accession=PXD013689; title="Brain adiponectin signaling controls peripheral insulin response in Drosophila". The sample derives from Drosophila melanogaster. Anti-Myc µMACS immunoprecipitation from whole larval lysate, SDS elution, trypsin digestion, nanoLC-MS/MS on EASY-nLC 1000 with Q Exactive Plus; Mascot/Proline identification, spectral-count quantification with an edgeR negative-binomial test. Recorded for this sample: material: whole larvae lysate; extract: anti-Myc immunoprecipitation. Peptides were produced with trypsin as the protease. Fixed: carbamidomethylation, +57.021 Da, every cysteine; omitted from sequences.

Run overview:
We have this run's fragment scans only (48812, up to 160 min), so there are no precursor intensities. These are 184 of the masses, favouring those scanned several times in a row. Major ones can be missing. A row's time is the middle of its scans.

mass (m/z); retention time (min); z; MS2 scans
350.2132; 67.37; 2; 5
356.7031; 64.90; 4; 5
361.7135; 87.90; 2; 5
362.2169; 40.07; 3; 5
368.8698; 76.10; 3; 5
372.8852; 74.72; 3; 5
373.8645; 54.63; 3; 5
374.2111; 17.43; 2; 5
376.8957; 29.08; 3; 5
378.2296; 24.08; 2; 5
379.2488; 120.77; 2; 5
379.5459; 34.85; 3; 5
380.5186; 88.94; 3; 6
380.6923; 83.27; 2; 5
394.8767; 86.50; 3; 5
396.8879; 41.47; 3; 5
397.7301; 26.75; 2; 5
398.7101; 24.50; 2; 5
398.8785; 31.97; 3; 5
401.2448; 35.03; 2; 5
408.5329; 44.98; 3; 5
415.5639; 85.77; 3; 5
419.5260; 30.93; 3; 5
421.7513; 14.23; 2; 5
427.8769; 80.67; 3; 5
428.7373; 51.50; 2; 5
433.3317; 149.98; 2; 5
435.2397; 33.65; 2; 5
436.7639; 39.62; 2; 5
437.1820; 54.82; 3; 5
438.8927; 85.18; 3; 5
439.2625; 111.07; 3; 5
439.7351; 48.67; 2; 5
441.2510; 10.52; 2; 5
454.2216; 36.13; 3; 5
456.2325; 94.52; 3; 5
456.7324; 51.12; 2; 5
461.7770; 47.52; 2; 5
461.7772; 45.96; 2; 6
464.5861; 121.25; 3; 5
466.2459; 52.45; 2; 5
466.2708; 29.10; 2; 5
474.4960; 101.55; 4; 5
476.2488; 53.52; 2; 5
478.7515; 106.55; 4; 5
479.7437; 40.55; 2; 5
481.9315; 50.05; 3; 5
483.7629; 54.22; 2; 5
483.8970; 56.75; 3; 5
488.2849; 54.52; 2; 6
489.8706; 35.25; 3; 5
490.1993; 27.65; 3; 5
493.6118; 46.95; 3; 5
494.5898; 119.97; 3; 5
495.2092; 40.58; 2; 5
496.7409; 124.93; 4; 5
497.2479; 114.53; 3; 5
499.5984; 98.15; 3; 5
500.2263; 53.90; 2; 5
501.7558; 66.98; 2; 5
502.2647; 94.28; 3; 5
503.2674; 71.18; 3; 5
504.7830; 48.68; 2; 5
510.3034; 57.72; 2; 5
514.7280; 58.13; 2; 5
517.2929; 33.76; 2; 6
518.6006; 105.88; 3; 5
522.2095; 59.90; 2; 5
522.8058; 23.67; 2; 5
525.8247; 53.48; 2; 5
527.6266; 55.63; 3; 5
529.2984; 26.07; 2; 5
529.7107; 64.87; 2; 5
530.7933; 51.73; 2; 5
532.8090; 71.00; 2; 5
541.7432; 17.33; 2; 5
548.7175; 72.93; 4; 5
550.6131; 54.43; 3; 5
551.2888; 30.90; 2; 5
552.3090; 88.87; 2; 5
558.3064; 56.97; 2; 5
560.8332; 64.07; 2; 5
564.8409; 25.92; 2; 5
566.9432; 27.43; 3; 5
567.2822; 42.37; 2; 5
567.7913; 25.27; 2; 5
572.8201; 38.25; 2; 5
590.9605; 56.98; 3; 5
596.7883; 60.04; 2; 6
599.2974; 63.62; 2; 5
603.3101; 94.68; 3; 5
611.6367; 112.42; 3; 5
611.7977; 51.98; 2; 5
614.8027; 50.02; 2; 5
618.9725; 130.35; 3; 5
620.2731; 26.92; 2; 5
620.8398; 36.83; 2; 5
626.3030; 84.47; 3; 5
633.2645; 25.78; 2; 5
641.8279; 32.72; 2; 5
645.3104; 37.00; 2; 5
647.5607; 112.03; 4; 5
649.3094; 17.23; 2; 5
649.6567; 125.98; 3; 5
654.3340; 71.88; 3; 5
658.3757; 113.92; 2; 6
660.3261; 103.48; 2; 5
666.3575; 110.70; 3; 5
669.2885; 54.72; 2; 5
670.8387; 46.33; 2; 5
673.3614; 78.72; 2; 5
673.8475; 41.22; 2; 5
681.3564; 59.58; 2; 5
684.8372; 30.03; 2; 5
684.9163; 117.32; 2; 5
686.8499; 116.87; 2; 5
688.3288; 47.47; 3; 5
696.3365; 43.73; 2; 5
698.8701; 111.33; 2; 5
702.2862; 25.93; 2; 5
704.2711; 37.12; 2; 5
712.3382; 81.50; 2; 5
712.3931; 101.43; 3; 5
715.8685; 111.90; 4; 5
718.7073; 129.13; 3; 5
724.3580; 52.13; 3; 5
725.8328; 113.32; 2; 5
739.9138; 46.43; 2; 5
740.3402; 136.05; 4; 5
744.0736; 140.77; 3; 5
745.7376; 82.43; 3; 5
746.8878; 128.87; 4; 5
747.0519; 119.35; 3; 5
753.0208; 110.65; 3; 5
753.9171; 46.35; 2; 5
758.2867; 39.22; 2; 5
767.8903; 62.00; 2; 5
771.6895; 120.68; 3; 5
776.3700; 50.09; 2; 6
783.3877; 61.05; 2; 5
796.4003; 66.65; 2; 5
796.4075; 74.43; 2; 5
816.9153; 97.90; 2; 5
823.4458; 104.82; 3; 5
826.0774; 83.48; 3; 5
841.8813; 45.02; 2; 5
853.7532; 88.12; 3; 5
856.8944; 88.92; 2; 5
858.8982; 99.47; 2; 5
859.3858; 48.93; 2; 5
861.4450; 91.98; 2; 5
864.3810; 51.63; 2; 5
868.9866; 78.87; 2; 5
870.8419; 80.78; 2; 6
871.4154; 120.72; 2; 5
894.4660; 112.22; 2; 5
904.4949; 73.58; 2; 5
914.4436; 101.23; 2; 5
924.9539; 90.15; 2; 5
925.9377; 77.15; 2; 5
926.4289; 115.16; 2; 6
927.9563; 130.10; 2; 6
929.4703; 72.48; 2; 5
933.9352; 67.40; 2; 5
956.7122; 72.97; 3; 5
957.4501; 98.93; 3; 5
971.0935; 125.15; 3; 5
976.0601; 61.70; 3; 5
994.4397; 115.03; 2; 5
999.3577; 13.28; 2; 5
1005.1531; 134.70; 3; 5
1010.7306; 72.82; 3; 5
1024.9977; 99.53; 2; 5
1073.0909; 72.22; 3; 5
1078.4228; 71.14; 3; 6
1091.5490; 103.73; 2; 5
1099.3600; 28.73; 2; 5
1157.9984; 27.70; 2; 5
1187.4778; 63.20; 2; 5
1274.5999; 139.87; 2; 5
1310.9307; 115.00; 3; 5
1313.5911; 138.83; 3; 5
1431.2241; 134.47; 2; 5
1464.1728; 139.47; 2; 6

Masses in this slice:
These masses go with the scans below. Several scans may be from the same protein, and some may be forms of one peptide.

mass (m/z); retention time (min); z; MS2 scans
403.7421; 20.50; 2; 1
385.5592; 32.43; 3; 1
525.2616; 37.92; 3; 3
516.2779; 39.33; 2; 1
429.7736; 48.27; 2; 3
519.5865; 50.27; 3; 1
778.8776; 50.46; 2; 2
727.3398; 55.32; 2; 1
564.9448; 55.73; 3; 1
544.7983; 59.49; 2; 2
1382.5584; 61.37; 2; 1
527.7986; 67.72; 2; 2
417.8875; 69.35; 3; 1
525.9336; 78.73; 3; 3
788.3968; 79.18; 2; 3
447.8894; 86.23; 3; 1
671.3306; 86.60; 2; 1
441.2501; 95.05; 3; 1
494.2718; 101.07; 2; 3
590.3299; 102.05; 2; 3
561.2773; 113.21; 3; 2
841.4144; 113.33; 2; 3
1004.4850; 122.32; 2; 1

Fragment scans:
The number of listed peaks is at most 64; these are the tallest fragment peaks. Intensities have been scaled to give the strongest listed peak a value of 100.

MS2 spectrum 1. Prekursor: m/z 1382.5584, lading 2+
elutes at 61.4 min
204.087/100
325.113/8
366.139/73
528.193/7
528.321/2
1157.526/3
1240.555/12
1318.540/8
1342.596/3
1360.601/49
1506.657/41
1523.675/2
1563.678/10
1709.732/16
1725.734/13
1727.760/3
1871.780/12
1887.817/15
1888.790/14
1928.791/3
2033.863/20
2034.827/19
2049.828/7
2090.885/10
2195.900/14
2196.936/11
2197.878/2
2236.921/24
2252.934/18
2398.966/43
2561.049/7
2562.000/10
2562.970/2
Best candidate: no confident match

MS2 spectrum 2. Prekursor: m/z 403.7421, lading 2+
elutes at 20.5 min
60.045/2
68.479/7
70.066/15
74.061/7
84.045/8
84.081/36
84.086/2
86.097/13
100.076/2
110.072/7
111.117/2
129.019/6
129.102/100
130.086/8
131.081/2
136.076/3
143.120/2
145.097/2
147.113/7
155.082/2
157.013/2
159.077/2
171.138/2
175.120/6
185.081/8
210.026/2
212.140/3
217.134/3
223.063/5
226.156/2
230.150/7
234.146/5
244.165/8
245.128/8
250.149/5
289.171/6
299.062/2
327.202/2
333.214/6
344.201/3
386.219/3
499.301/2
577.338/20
Best candidate: TKPFVSK
Confidence: 0.70
Lower-ranked matches: n/a
From: Signal recognition particle 54 kDa protein (Srp54k, Q8T3P8), if the peptide is right
Annotated peaks: immonium S 60.045 | immonium P 70.066 | a1 74.061 | immonium K-NH3 84.081 | y1-H2O 129.102 | y1-NH3 130.086 | y1 147.113 | b2-H2O 212.140 | b2 230.150 | y2 234.146 | y5 2+ 289.171 | b3 327.202 | y3 333.214 | PFV internal 344.201 | y5 577.338

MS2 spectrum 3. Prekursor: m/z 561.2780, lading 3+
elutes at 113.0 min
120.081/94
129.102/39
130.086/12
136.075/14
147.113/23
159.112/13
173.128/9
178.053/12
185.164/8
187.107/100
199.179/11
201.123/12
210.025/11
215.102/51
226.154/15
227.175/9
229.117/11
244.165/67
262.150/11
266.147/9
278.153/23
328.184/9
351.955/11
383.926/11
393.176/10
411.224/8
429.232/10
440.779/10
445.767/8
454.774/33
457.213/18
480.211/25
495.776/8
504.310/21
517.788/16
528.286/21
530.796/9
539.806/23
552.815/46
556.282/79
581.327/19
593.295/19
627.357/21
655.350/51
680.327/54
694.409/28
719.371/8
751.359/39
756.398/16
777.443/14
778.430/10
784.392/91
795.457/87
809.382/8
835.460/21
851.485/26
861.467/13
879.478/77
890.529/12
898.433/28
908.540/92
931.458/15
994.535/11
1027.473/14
Best candidate: RNEGVVEFASLSDMK
Confidence: 0.99
Lower-ranked matches: n/a
From: Serine-arginine protein 55 (B52, P26686)
Annotated peaks: immonium F 120.081 | y1-H2O 129.102 | y1-NH3 130.086 | y1 147.113 | y2 278.153 | VVE internal 328.184 | y3 393.176 | b4 457.213 | y4 480.211 | a5 528.286 | b5 556.282 | y5 593.295 | a6 627.357 | b6 655.350 | y6 680.327 | y7 751.359 | a7 756.398 | b7 784.392 | y8 898.433 | b8 931.458 | y9 1027.473

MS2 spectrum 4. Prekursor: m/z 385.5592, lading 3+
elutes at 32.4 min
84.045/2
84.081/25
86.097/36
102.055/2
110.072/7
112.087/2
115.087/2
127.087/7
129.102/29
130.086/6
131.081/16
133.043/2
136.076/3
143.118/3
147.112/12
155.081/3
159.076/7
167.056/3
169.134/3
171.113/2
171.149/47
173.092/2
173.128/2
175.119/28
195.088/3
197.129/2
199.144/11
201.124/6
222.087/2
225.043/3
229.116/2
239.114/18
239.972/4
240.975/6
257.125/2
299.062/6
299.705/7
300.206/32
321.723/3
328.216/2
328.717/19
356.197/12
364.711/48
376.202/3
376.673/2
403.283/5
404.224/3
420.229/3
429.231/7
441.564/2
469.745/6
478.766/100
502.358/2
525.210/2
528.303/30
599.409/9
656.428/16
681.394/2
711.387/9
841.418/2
Best candidate: VVVEPARGTAR
Confidence: 0.99
Lower-ranked matches: n/a
From: Serine-arginine protein 55 (B52, P26686)
Annotated peaks: immonium E-H2O 84.045 | immonium E 102.055 | immonium R-NH3 112.087 | GT-CO internal 131.081 | TA-H2O internal 155.081 | GT internal 159.076 | a2 171.149 | TA internal 173.092 | y1 175.119 | b2 199.144 | VE-CO internal 201.124 | VE internal 229.116 | y7-NH3 2+ 356.197 | y7 2+ 364.711 | y4 404.224 | y8-H2O 2+ 420.229 | y8 2+ 429.231 | y9 2+ 478.766 | y10 2+ 528.303 | y7-NH3 711.387

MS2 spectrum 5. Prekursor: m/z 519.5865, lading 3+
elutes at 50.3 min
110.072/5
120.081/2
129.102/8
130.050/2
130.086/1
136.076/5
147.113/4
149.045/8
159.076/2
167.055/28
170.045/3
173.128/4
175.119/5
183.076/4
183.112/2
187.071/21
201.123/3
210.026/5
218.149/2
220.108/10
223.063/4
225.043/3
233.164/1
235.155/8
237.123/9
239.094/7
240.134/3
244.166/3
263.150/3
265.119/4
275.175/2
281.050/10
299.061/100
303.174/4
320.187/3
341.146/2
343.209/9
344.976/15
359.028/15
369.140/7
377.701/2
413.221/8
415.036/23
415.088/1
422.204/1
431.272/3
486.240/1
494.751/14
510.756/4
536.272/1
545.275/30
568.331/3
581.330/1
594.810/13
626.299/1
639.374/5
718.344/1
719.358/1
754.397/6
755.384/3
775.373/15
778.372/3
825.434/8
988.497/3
Best candidate: [-17.0265]-QAGEVTYADAHKQR
Confidence: 0.99
Lower-ranked matches: n/a
From: Serine-arginine protein 55 (B52, P26686)
Annotated peaks: immonium H 110.072 | immonium Y 136.076 | y1 175.119 | b2 183.076 | y2 303.174 | y5 2+ 320.187 | a4 341.146 | b4 369.140 | y6 2+ 377.701 | y7 2+ 413.221 | y3 431.272 | y8-NH3 2+ 486.240 | y8 2+ 494.751 | y9-H2O 2+ 536.272 | y9 2+ 545.275 | y4 568.331 | y10 2+ 594.810 | y5 639.374 | y6 754.397 | y7 825.434 | y8 988.497

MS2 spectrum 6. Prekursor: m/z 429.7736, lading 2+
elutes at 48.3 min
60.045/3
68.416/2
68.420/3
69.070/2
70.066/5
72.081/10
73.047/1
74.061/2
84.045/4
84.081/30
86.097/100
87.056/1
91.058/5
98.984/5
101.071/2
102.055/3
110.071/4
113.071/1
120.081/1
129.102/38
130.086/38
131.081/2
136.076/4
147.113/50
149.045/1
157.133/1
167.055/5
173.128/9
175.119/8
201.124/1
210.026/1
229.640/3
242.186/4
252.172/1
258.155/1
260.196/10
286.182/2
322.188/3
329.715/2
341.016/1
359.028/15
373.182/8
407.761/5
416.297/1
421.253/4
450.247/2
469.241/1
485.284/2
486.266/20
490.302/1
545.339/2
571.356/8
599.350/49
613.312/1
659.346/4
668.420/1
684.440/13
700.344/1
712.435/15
Best candidate: TRDILIK
Confidence: 0.95
Lower-ranked matches: n/a
From: Serine-arginine protein 55 (B52, P26686)
Annotated peaks: a1 74.061 | immonium K-NH3 84.081 | immonium L/I 86.097 | y1-H2O 129.102 | y1-NH3 130.086 | y1 147.113 | y2-H2O 242.186 | b2 258.155 | y2 260.196 | b3 373.182 | b4-NH3 469.241 | b4 486.266 | a5 571.356 | b5 599.350 | a6 684.440 | b6 712.435

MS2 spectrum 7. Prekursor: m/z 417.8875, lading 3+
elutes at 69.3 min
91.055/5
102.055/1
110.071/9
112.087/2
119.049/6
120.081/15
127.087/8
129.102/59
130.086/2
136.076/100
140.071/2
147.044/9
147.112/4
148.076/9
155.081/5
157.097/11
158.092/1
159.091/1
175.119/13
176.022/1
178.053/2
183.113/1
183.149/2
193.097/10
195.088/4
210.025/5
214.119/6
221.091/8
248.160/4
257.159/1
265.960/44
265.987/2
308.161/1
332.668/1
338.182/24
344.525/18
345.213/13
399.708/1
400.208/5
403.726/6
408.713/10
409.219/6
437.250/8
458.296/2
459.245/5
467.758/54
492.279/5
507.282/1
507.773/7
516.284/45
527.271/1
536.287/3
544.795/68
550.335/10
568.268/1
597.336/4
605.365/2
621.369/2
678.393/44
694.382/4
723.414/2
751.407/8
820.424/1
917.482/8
Best candidate: YGPPLRTEYR
Confidence: 0.99
Lower-ranked matches: n/a
From: Serine-arginine protein 55 (B52, P26686)
Annotated peaks: immonium E 102.055 | immonium R-NH3 112.087 | GP-CO internal 127.087 | immonium Y 136.076 | GP internal 155.081 | y1-NH3 158.092 | y1 175.119 | a2 193.097 | b2 221.091 | y2 338.182 | y8 3+ 344.525 | y7-NH3 2+ 459.245 | y7 2+ 467.758 | y8-H2O 2+ 507.282 | y8-NH3 2+ 507.773 | y8 2+ 516.284 | y9-NH3 2+ 536.287 | y9 2+ 544.795 | y4 568.268 | PLRTE internal 597.336 | PPLRTE internal 694.382 | y6-NH3 820.424 | y7-NH3 917.482

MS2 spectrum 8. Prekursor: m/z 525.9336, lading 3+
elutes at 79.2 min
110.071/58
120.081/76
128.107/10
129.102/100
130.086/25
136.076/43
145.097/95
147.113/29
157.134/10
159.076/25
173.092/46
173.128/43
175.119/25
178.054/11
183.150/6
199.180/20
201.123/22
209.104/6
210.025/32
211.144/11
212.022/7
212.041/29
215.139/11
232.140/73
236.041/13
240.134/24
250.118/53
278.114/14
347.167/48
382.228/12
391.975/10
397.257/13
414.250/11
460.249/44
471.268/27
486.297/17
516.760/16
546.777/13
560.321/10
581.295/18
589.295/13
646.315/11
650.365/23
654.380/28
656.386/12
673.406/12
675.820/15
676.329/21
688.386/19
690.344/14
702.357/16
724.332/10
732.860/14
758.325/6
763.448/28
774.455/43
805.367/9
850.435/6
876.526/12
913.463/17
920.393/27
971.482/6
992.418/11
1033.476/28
Best candidate: TAIEKLDDTELN[+0.9840]GR
Confidence: 0.99
Lower-ranked matches: n/a
From: Serine-arginine protein 55 (B52, P26686)
Annotated peaks: a2 145.097 | b2 173.092 | y1 175.119 | y2 232.140 | y3 347.167 | y4 460.249 | y10 2+ 581.295 | y5 589.295 | b6 656.386 | y6 690.344 | y12 2+ 702.357 | y7 805.367 | y8 920.393 | y9 1033.476

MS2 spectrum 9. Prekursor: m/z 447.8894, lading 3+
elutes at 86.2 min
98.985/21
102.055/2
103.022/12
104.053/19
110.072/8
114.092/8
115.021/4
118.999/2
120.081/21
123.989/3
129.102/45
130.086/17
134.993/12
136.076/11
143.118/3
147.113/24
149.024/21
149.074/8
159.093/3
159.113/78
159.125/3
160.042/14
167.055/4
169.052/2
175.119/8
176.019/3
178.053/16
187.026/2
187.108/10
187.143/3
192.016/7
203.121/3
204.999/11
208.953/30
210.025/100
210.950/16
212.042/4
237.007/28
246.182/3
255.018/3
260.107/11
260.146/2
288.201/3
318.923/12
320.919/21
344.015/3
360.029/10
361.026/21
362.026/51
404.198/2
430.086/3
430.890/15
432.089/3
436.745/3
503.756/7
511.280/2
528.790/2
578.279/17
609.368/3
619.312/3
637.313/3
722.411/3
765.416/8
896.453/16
Best candidate: SVMQMKEDFVK
Confidence: 0.99
Lower-ranked matches: n/a
From: Ribosome-recycling factor, mitochondrial (mRRF1, Q8T0M6)
Annotated peaks: immonium E 102.055 | immonium M 104.053 | immonium F 120.081 | y1-H2O 129.102 | y1-NH3 130.086 | y1 147.113 | a2 159.113 | b2 187.108 | y2 246.182 | y8-H2O 2+ 503.756 | y9 2+ 578.279 | y5-H2O 619.312 | y5 637.313 | y6 765.416 | y7 896.453

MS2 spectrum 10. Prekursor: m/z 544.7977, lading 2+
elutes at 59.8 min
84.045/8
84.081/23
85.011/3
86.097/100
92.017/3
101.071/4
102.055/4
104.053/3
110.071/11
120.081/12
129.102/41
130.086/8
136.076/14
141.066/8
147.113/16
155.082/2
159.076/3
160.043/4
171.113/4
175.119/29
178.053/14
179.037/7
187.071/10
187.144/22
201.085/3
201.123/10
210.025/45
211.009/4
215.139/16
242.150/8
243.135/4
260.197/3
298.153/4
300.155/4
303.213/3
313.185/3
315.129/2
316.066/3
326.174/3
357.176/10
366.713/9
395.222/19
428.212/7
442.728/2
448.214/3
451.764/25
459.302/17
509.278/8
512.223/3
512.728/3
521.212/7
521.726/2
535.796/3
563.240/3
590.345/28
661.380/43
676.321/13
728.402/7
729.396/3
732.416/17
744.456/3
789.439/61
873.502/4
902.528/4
Best candidate: ADLGAAMGVKR
Confidence: 0.99
Lower-ranked matches: n/a
From: H/ACA ribonucleoprotein complex subunit 2 (NHP2, Q9V3U2)
Annotated peaks: immonium K-NH3 84.081 | immonium L/I 86.097 | immonium M 104.053 | a2 159.076 | LG internal 171.113 | y1 175.119 | b2 187.071 | LGA internal 242.150 | b3 300.155 | y2 303.213 | LGAA internal 313.185 | b4 357.176 | y7 2+ 366.713 | y8 2+ 395.222 | b5 428.212 | y9 2+ 451.764 | y4 459.302 | y10 2+ 509.278 | parent-H2O 2+ 535.796 | y5 590.345 | y6 661.380 | y7 732.416 | y8 789.439 | y9 902.528

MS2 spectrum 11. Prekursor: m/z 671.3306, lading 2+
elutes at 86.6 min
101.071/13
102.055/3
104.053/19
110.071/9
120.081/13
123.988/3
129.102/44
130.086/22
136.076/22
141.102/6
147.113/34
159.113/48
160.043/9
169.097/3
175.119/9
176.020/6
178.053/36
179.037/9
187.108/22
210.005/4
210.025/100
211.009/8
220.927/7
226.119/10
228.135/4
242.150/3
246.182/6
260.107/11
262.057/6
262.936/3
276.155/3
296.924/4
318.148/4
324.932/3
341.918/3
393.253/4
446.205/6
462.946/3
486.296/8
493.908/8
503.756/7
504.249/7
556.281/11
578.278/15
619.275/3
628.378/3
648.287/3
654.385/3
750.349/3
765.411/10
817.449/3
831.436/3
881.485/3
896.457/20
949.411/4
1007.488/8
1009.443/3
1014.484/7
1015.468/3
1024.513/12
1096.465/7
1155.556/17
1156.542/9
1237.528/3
The same neutral mass as scan 9, at another charge and at about the same time. Shared peaks include scan 9's b2, y1, y2, y6, y7 and y9 2+.
Best candidate: SVMQMKEDFVK
Confidence: 0.99
Lower-ranked matches: n/a
From: Ribosome-recycling factor, mitochondrial (mRRF1, Q8T0M6)
Annotated peaks: immonium Q 101.071 | immonium E 102.055 | immonium M 104.053 | immonium F 120.081 | y1-H2O 129.102 | y1-NH3 130.086 | y1 147.113 | a2 159.113 | b2-H2O 169.097 | b2 187.108 | y2 246.182 | MQ internal 260.107 | b3 318.148 | y3 393.253 | b4 446.205 | y8-H2O 2+ 503.756 | y8-NH3 2+ 504.249 | y9 2+ 578.278 | y6 765.411 | y7 896.457 | b8 949.411 | y8-NH3 1007.488 | y8 1024.513 | b9 1096.465 | y9 1155.556

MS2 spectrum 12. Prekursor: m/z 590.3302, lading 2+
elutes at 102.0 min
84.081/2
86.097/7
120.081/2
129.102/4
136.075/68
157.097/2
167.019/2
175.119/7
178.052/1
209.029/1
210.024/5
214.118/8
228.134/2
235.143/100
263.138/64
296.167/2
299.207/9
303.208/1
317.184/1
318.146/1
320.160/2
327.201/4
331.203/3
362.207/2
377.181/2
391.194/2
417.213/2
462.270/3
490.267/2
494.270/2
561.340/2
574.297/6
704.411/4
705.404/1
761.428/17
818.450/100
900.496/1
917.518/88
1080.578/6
Best candidate: VYVGGLPYGVR
Confidence: 0.99
Lower-ranked matches: n/a
From: Serine-arginine protein 55 (B52, P26686)
Annotated peaks: immonium L/I 86.097 | VG-CO internal 129.102 | immonium Y 136.075 | VG internal 157.097 | y1 175.119 | VGG internal 214.118 | GGL internal 228.134 | a2 235.143 | b2 263.138 | y5 2+ 296.167 | PYG internal 318.146 | YVG internal 320.160 | VGGL internal 327.201 | b3 362.207 | YVGG internal 377.181 | PYGV internal 417.213 | y4 494.270 | y5-NH3 574.297 | y6 704.411 | y7 761.428 | y8 818.450 | y9-NH3 900.496 | y9 917.518 | y10 1080.578

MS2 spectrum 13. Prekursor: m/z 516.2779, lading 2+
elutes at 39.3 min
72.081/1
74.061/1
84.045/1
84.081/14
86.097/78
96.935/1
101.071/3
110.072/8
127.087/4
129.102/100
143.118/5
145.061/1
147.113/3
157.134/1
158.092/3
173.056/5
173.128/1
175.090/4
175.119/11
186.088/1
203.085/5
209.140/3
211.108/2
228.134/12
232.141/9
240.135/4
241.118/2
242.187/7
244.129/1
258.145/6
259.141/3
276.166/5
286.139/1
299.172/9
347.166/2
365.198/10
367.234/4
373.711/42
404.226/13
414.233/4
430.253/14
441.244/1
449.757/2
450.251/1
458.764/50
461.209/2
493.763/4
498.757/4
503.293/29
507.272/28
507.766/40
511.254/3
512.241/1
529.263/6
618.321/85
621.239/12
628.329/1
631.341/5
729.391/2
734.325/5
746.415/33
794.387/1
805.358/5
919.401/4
Best candidate: N[+0.9840]GLKDVQTR
Confidence: 0.99
Lower-ranked matches: n/a
From: H/ACA ribonucleoprotein complex subunit 2 (NHP2, Q9V3U2)
Annotated peaks: immonium V 72.081 | immonium T 74.061 | immonium Q-NH3 84.045 | immonium K-NH3 84.081 | immonium L/I 86.097 | immonium Q 101.071 | a2 145.061 | y1-NH3 158.092 | b2 173.056 | y1 175.119 | VQ internal 228.134 | LK internal 242.187 | KD internal 244.129 | a3 258.145 | y2-NH3 259.141 | y2 276.166 | b3 286.139 | y6-NH3 2+ 365.198 | y6 2+ 373.711 | y3 404.226 | b4 414.233 | y7 2+ 430.253 | y8-H2O 2+ 449.757 | y8-NH3 2+ 450.251 | y8 2+ 458.764 | y4 503.293 | parent-H2O 2+ 507.272 | parent-NH3 2+ 507.766 | b5-H2O 511.254 | b5 529.263 | y5 618.321 | b6 628.329 | y6-NH3 729.391 | y6 746.415

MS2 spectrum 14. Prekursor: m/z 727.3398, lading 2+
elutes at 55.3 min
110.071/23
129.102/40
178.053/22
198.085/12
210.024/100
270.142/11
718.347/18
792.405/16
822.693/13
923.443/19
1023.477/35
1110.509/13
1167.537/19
Best candidate: AGSAGSGSSSAAGIMSR
Confidence: 0.90
Lower-ranked matches: n/a
From: Ensconsin, isoform F (ens, A8JNK1)
Annotated peaks: b3-H2O 198.085 | parent-H2O 2+ 718.347 | y8 792.405 | y11 1023.477 | y12 1110.509 | y13 1167.537

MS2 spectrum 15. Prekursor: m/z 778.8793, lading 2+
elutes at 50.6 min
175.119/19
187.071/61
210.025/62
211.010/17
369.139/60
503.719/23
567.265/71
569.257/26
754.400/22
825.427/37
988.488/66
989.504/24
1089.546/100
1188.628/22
The same neutral mass as scan 5, at another charge and at about the same time. Recurring here: that scan's b4, y1, y6, y7 and y8.
Best candidate: [-17.0265]-QAGEVTYADAHKQR
Confidence: 0.90
Lower-ranked matches: n/a
From: Serine-arginine protein 55 (B52, P26686)
Annotated peaks: y1 175.119 | GE internal 187.071 | b4 369.139 | b6 569.257 | y6 754.400 | y7 825.427 | y8 988.488 | y9 1089.546 | y10 1188.628

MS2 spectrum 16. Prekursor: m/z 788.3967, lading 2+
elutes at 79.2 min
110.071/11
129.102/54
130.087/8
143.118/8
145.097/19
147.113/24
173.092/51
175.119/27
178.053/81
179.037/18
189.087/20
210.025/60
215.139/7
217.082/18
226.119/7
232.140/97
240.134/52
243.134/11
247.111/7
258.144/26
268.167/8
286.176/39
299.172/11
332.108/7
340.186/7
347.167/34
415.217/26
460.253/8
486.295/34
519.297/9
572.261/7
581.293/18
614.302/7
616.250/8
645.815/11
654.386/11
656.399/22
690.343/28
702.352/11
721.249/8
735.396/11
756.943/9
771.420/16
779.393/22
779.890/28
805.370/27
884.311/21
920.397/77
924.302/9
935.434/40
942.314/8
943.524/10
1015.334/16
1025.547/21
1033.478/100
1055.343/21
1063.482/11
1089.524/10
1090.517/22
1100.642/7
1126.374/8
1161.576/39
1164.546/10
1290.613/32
The same neutral mass as scan 8, in a different charge state and at about the same time. Recurring here: scan 8's y3, y4, y6, y7, y8, y9, y10 2+ and y12 2+.
Best candidate: TAIEKLDDTELN[+0.9840]GR
Confidence: 0.99
Lower-ranked matches: n/a
From: Serine-arginine protein 55 (B52, P26686)
Annotated peaks: a2 145.097 | b2 173.092 | y1 175.119 | DT-CO internal 189.087 | IE-CO internal 215.139 | DT internal 217.082 | y2 232.140 | EK-H2O internal 240.134 | IE internal 243.134 | EK internal 258.144 | b3-H2O 268.167 | b3 286.176 | DDT internal 332.108 | y3 347.167 | b4 415.217 | y4 460.253 | y5-NH3 572.261 | y10 2+ 581.293 | y11 2+ 645.815 | b6 656.399 | y6 690.343 | y12 2+ 702.352 | b7 771.420 | parent-H2O 2+ 779.393 | parent-NH3 2+ 779.890 | y7 805.370 | y8 920.397 | y9 1033.478 | y10 1161.576 | y11 1290.613

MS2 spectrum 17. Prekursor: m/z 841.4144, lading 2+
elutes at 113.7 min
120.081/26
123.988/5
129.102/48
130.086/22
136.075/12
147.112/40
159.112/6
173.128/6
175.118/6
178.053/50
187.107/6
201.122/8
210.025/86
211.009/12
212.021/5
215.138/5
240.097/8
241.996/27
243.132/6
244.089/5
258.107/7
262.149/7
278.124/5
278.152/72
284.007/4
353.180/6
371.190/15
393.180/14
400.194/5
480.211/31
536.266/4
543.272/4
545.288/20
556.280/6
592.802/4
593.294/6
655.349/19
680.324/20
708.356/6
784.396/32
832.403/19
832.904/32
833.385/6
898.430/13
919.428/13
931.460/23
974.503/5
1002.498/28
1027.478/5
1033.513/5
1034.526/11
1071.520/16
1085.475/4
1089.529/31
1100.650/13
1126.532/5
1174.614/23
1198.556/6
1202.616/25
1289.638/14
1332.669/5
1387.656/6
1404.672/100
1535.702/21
Same neutral mass as scan 3, at another charge. Shared peaks include that scan's y1, y2, y3, y4, y5, y6, y8 and y9.
Best candidate: RNEGVVEFASLSDMK
Confidence: 0.99
Lower-ranked matches: n/a
From: Serine-arginine protein 55 (B52, P26686)
Annotated peaks: immonium F 120.081 | y1-H2O 129.102 | y1-NH3 130.086 | y1 147.112 | SL-CO internal 173.128 | SL internal 201.122 | y2 278.152 | y3 393.180 | b3 400.194 | y4 480.211 | b10-H2O 2+ 536.266 | b5 556.280 | b11-H2O 2+ 592.802 | y5 593.294 | b6 655.349 | y6 680.324 | b7 784.396 | parent-H2O 2+ 832.403 | parent-NH3 2+ 832.904 | y8 898.430 | b8 931.460 | a9 974.503 | b9 1002.498 | y9 1027.478 | b10-H2O 1071.520 | b10 1089.529 | y10 1126.532 | a11 1174.614 | b11 1202.616 | b12 1289.638 | b13-NH3 1387.656 | b13 1404.672 | b14 1535.702

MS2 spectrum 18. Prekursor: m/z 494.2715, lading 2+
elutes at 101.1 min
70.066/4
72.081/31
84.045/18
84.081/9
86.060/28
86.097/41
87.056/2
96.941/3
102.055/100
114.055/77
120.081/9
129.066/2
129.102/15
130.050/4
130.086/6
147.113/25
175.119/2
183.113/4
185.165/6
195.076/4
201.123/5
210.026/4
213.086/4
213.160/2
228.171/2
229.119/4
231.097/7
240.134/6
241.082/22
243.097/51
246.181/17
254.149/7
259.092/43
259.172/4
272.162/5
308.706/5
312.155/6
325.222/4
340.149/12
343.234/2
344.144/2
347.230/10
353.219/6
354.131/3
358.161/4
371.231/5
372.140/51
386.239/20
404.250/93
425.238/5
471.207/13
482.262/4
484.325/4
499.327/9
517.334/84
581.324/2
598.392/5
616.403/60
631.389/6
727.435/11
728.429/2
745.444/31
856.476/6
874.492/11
Best candidate: [+42.0106]-AEEVIGTVK
Confidence: 0.99
Lower-ranked matches: n/a
From: Signal peptide peptidase (spp, A7KX19)
Annotated peaks: immonium V 72.081 | immonium E-H2O 84.045 | immonium K-NH3 84.081 | a1 86.060 | immonium L/I 86.097 | immonium E 102.055 | b1 114.055 | y1-H2O 129.102 | y1-NH3 130.086 | y1 147.113 | TV-H2O internal 183.113 | VI-CO internal 185.165 | TV internal 201.123 | VI internal 213.160 | y2-H2O 228.171 | EV internal 229.119 | EE-CO internal 231.097 | EE-H2O internal 241.082 | b2 243.097 | y2 246.181 | IGT-H2O internal 254.149 | EE internal 259.092 | y5 2+ 259.172 | IGT internal 272.162 | y6 2+ 308.706 | EEV-H2O internal 340.149 | a3 344.144 | y3 347.230 | b3-H2O 354.131 | EEV internal 358.161 | VIGT internal 371.231 | b3 372.140 | y4-H2O 386.239 | y4 404.250 | b4 471.207 | y5-H2O 499.327 | y5 517.334 | y6-H2O 598.392 | y6 616.403 | y7-H2O 727.435 | y7 745.444 | y8-H2O 856.476 | y8 874.492

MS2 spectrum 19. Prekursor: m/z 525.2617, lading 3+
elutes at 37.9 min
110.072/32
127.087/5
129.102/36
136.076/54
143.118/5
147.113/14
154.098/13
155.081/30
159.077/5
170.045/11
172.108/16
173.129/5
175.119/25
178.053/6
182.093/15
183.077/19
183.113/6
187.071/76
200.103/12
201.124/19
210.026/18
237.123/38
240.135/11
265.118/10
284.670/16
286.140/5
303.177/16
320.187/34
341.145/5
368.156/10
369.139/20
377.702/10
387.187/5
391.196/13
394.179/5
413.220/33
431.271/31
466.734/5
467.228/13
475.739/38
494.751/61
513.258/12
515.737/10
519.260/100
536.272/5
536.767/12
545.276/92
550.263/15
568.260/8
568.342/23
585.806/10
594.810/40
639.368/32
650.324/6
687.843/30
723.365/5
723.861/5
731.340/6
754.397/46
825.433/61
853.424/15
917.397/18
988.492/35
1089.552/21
Compared with scan 15, this peptide measures about 17.02 Da heavier. Recurring here: scan 15's y1, y6, y7, y8 and y9.
Best candidate: QAGEVTYADAHKQR
Confidence: 0.99
Lower-ranked matches: n/a
From: Serine-arginine protein 55 (B52, P26686)
Annotated peaks: immonium H 110.072 | immonium Y 136.076 | GE-CO internal 159.077 | a2 172.108 | VT-CO internal 173.129 | y1 175.119 | b2-H2O 182.093 | b2-NH3 183.077 | VT-H2O internal 183.113 | GE internal 187.071 | b2 200.103 | VT internal 201.124 | TY-CO internal 237.123 | TY internal 265.118 | y4 2+ 284.670 | GEV internal 286.140 | y2 303.177 | y5 2+ 320.187 | b4-H2O 368.156 | b4-NH3 369.139 | y6 2+ 377.702 | GEVT internal 387.187 | y7 2+ 413.220 | y3 431.271 | b5-H2O 467.228 | y8 2+ 494.751 | parent-H2O 3+ 519.260 | y9-H2O 2+ 536.272 | y9-NH3 2+ 536.767 | y9 2+ 545.276 | y10-H2O 2+ 585.806 | y10 2+ 594.810 | y5 639.368 | y11-H2O 2+ 650.324 | y12 2+ 687.843 | y13 2+ 723.365 | y13 2+ iso1 723.861 | b7-H2O 731.340 | y6 754.397 | y7 825.433 | b9-H2O 917.397 | y8 988.492 | y9 1089.552

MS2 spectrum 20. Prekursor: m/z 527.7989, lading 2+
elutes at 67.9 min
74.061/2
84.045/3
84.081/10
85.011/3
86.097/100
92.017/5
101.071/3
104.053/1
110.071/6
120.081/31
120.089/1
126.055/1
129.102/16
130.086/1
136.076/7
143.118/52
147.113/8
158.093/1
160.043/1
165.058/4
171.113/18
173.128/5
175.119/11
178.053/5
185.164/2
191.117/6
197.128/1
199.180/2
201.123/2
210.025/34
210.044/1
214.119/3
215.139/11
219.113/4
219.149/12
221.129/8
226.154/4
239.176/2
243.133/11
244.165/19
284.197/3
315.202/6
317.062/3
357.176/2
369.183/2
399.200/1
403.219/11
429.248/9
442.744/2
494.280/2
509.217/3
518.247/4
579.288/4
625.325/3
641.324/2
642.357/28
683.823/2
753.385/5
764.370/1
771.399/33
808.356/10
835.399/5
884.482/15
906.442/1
Best candidate: GIIENVNAPK
Confidence: 0.99
Lower-ranked matches: n/a
From: Signal peptide peptidase (spp, A7KX19)
Annotated peaks: immonium E-H2O 84.045 | immonium K-NH3 84.081 | immonium L/I 86.097 | y1-H2O 129.102 | y1-NH3 130.086 | a2 143.118 | y1 147.113 | b2 171.113 | NV internal 214.119 | IE-CO internal 215.139 | y2-H2O 226.154 | IE internal 243.133 | y2 244.165 | b3 284.197 | y3 315.202 | IEN internal 357.176 | NVNA internal 399.200 | y4 429.248 | y8 2+ 442.744 | y6-NH3 625.325 | y6 642.357 | y7-H2O 753.385 | y7 771.399 | y8 884.482

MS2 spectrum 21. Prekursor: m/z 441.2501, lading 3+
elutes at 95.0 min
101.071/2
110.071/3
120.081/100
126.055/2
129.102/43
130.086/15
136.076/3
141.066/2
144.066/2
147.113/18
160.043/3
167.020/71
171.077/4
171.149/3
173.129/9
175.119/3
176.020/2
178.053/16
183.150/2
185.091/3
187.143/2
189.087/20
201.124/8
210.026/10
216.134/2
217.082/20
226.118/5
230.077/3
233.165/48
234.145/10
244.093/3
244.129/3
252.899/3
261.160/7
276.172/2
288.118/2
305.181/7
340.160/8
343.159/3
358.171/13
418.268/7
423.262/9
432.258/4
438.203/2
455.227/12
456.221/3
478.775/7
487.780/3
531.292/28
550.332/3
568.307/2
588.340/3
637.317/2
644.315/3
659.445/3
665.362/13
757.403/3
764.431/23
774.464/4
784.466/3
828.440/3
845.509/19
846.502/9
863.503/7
Best candidate: FISEADKLLASK
Confidence: 0.99
Lower-ranked matches: n/a
From: Ribosome-recycling factor, mitochondrial (mRRF1, Q8T0M6)
Annotated peaks: immonium F 120.081 | y1-H2O 129.102 | y1-NH3 130.086 | y1 147.113 | SE-CO internal 189.087 | y4-NH3 2+ 201.124 | y2-H2O 216.134 | SE internal 217.082 | a2 233.165 | y2 234.145 | DK internal 244.129 | b2 261.160 | SEA internal 288.118 | y3 305.181 | y4 418.268 | y8 2+ 423.262 | y9-H2O 2+ 478.775 | y9 2+ 487.780 | y10 2+ 531.292 | y6 659.445 | y7 774.464 | y8 845.509
Probably mixed in: NKDPLNDTVVDQFKK, charge 4, m/z 440.98; its peaks: b3 358.171 | b4 455.227 | y4 550.332 | b5 568.307 | y5 665.362 | y6 764.431 | y7 863.503

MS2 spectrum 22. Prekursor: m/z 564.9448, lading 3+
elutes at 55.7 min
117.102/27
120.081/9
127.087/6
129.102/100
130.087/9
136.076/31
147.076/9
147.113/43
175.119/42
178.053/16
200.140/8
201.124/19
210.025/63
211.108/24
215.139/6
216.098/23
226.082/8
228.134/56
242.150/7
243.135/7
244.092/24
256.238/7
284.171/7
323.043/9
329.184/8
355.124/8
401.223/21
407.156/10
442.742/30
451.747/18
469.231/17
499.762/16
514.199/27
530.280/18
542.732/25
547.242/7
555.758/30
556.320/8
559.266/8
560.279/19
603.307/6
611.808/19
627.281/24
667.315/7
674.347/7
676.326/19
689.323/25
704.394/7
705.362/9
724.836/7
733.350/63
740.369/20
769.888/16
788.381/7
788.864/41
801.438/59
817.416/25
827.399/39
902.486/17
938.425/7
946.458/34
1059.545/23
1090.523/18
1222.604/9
Best candidate: VQNEYLEKEQQER
Confidence: 0.99
Lower-ranked matches: n/a
From: 18S rRNA aminocarboxypropyltransferase (Dmel\CG4338, Q9VFA0)
Annotated peaks: immonium Y 136.076 | y1 175.119 | a2 200.140 | b2-NH3 211.108 | b2 228.134 | NEY internal 407.156 | y8 2+ 530.280 | parent-NH3 3+ 559.266 | y4 560.279 | y9 2+ 611.808 | y10 2+ 676.326 | y5 689.323 | y11-NH3 2+ 724.836 | y11 2+ 733.350 | y12-H2O 2+ 788.381 | y12-NH3 2+ 788.864 | y6 817.416 | y7 946.458 | y8 1059.545 | y9 1222.604

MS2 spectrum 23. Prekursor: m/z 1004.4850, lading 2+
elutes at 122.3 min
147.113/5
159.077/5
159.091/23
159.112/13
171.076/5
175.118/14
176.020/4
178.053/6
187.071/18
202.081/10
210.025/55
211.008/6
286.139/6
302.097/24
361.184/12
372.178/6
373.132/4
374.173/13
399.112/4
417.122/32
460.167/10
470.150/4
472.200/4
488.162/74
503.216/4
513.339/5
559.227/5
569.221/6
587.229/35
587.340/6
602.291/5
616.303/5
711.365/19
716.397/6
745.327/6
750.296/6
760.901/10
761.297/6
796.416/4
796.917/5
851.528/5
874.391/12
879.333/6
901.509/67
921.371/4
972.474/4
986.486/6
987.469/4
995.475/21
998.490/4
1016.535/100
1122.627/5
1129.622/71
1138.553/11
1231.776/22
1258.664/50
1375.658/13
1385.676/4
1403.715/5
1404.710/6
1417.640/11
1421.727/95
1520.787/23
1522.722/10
Best candidate: DADDAVYELN[+0.9840]GKELLGER
Confidence: 0.90
Lower-ranked matches: n/a
From: Serine-arginine protein 55 (B52, P26686)
Annotated peaks: a2 159.077 | y1 175.118 | b2 187.071 | DAV internal 286.139 | b3 302.097 | y3 361.184 | ADDA internal 373.132 | b4-H2O 399.112 | b4 417.122 | a5 460.167 | b5-H2O 470.150 | b5 488.162 | b6-H2O 569.221 | b6 587.229 | y5 587.340 | y12 2+ 711.365 | y6 716.397 | b7 750.296 | y13 2+ 760.901 | y14 2+ 796.416 | y14 2+ iso1 796.917 | b8 879.333 | y8 901.509 | parent-H2O 2+ 995.475 | y9 1016.535 | y10 1129.622 | y11 1258.664 | y12-H2O 1403.715 | y12-NH3 1404.710 | y12 1421.727 | y13 1520.787

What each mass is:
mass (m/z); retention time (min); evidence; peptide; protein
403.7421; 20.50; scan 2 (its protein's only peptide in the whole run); TKPFVSK (uncertain); Srp54k, if the peptide is right (rests on one peptide)
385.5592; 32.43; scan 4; VVVEPARGTAR; B52
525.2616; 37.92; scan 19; QAGEVTYADAHKQR; B52
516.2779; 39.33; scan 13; N[+0.9840]GLKDVQTR; NHP2
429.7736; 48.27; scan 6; TRDILIK; B52
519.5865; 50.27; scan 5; [-17.0265]-QAGEVTYADAHKQR; B52
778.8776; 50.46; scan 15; [-17.0265]-QAGEVTYADAHKQR; B52
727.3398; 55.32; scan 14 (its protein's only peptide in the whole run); AGSAGSGSSSAAGIMSR; ens (rests on one peptide)
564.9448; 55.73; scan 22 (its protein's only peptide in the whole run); VQNEYLEKEQQER; 18S rRNA aminocarboxypropyltransferase (Q9VFA0) (rests on one peptide)
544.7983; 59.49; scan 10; ADLGAAMGVKR; NHP2
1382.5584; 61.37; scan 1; unassigned; -
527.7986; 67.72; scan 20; GIIENVNAPK; spp
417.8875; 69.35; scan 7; YGPPLRTEYR; B52
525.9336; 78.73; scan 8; TAIEKLDDTELN[+0.9840]GR; B52
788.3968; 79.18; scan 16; TAIEKLDDTELN[+0.9840]GR; B52
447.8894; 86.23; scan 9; SVMQMKEDFVK; mRRF1
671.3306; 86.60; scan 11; SVMQMKEDFVK; mRRF1
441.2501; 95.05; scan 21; FISEADKLLASK; mRRF1
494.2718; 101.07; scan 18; [+42.0106]-AEEVIGTVK; spp
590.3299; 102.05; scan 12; VYVGGLPYGVR; B52
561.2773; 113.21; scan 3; RNEGVVEFASLSDMK; B52
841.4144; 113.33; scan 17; RNEGVVEFASLSDMK; B52
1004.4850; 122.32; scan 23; DADDAVYELN[+0.9840]GKELLGER; B52

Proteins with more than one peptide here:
- Scans 3, 4, 5, 6, 7, 8, 12, 15, 16, 17, 19 and 23: 8 peptides of Serine-arginine protein 55 (B52, P26686). These scans cover residues 6-16, 30-36, 49-77, 112-121 and 142-184 of its 376 residues.
- Scans 9, 11 and 21: 2 peptides of Ribosome-recycling factor, mitochondrial (mRRF1, Q8T0M6). These scans cover residues 87-97 and 236-247 of its 254 residues.
- Scans 10 and 13: 2 peptides of H/ACA ribonucleoprotein complex subunit 2 (NHP2, Q9V3U2). These scans cover residues 69-77 and 119-129 of its 160 residues.
- Scans 18 and 20: 2 peptides of Signal peptide peptidase (spp, A7KX19). These scans cover residues 2-10 and 15-24 of its 389 residues.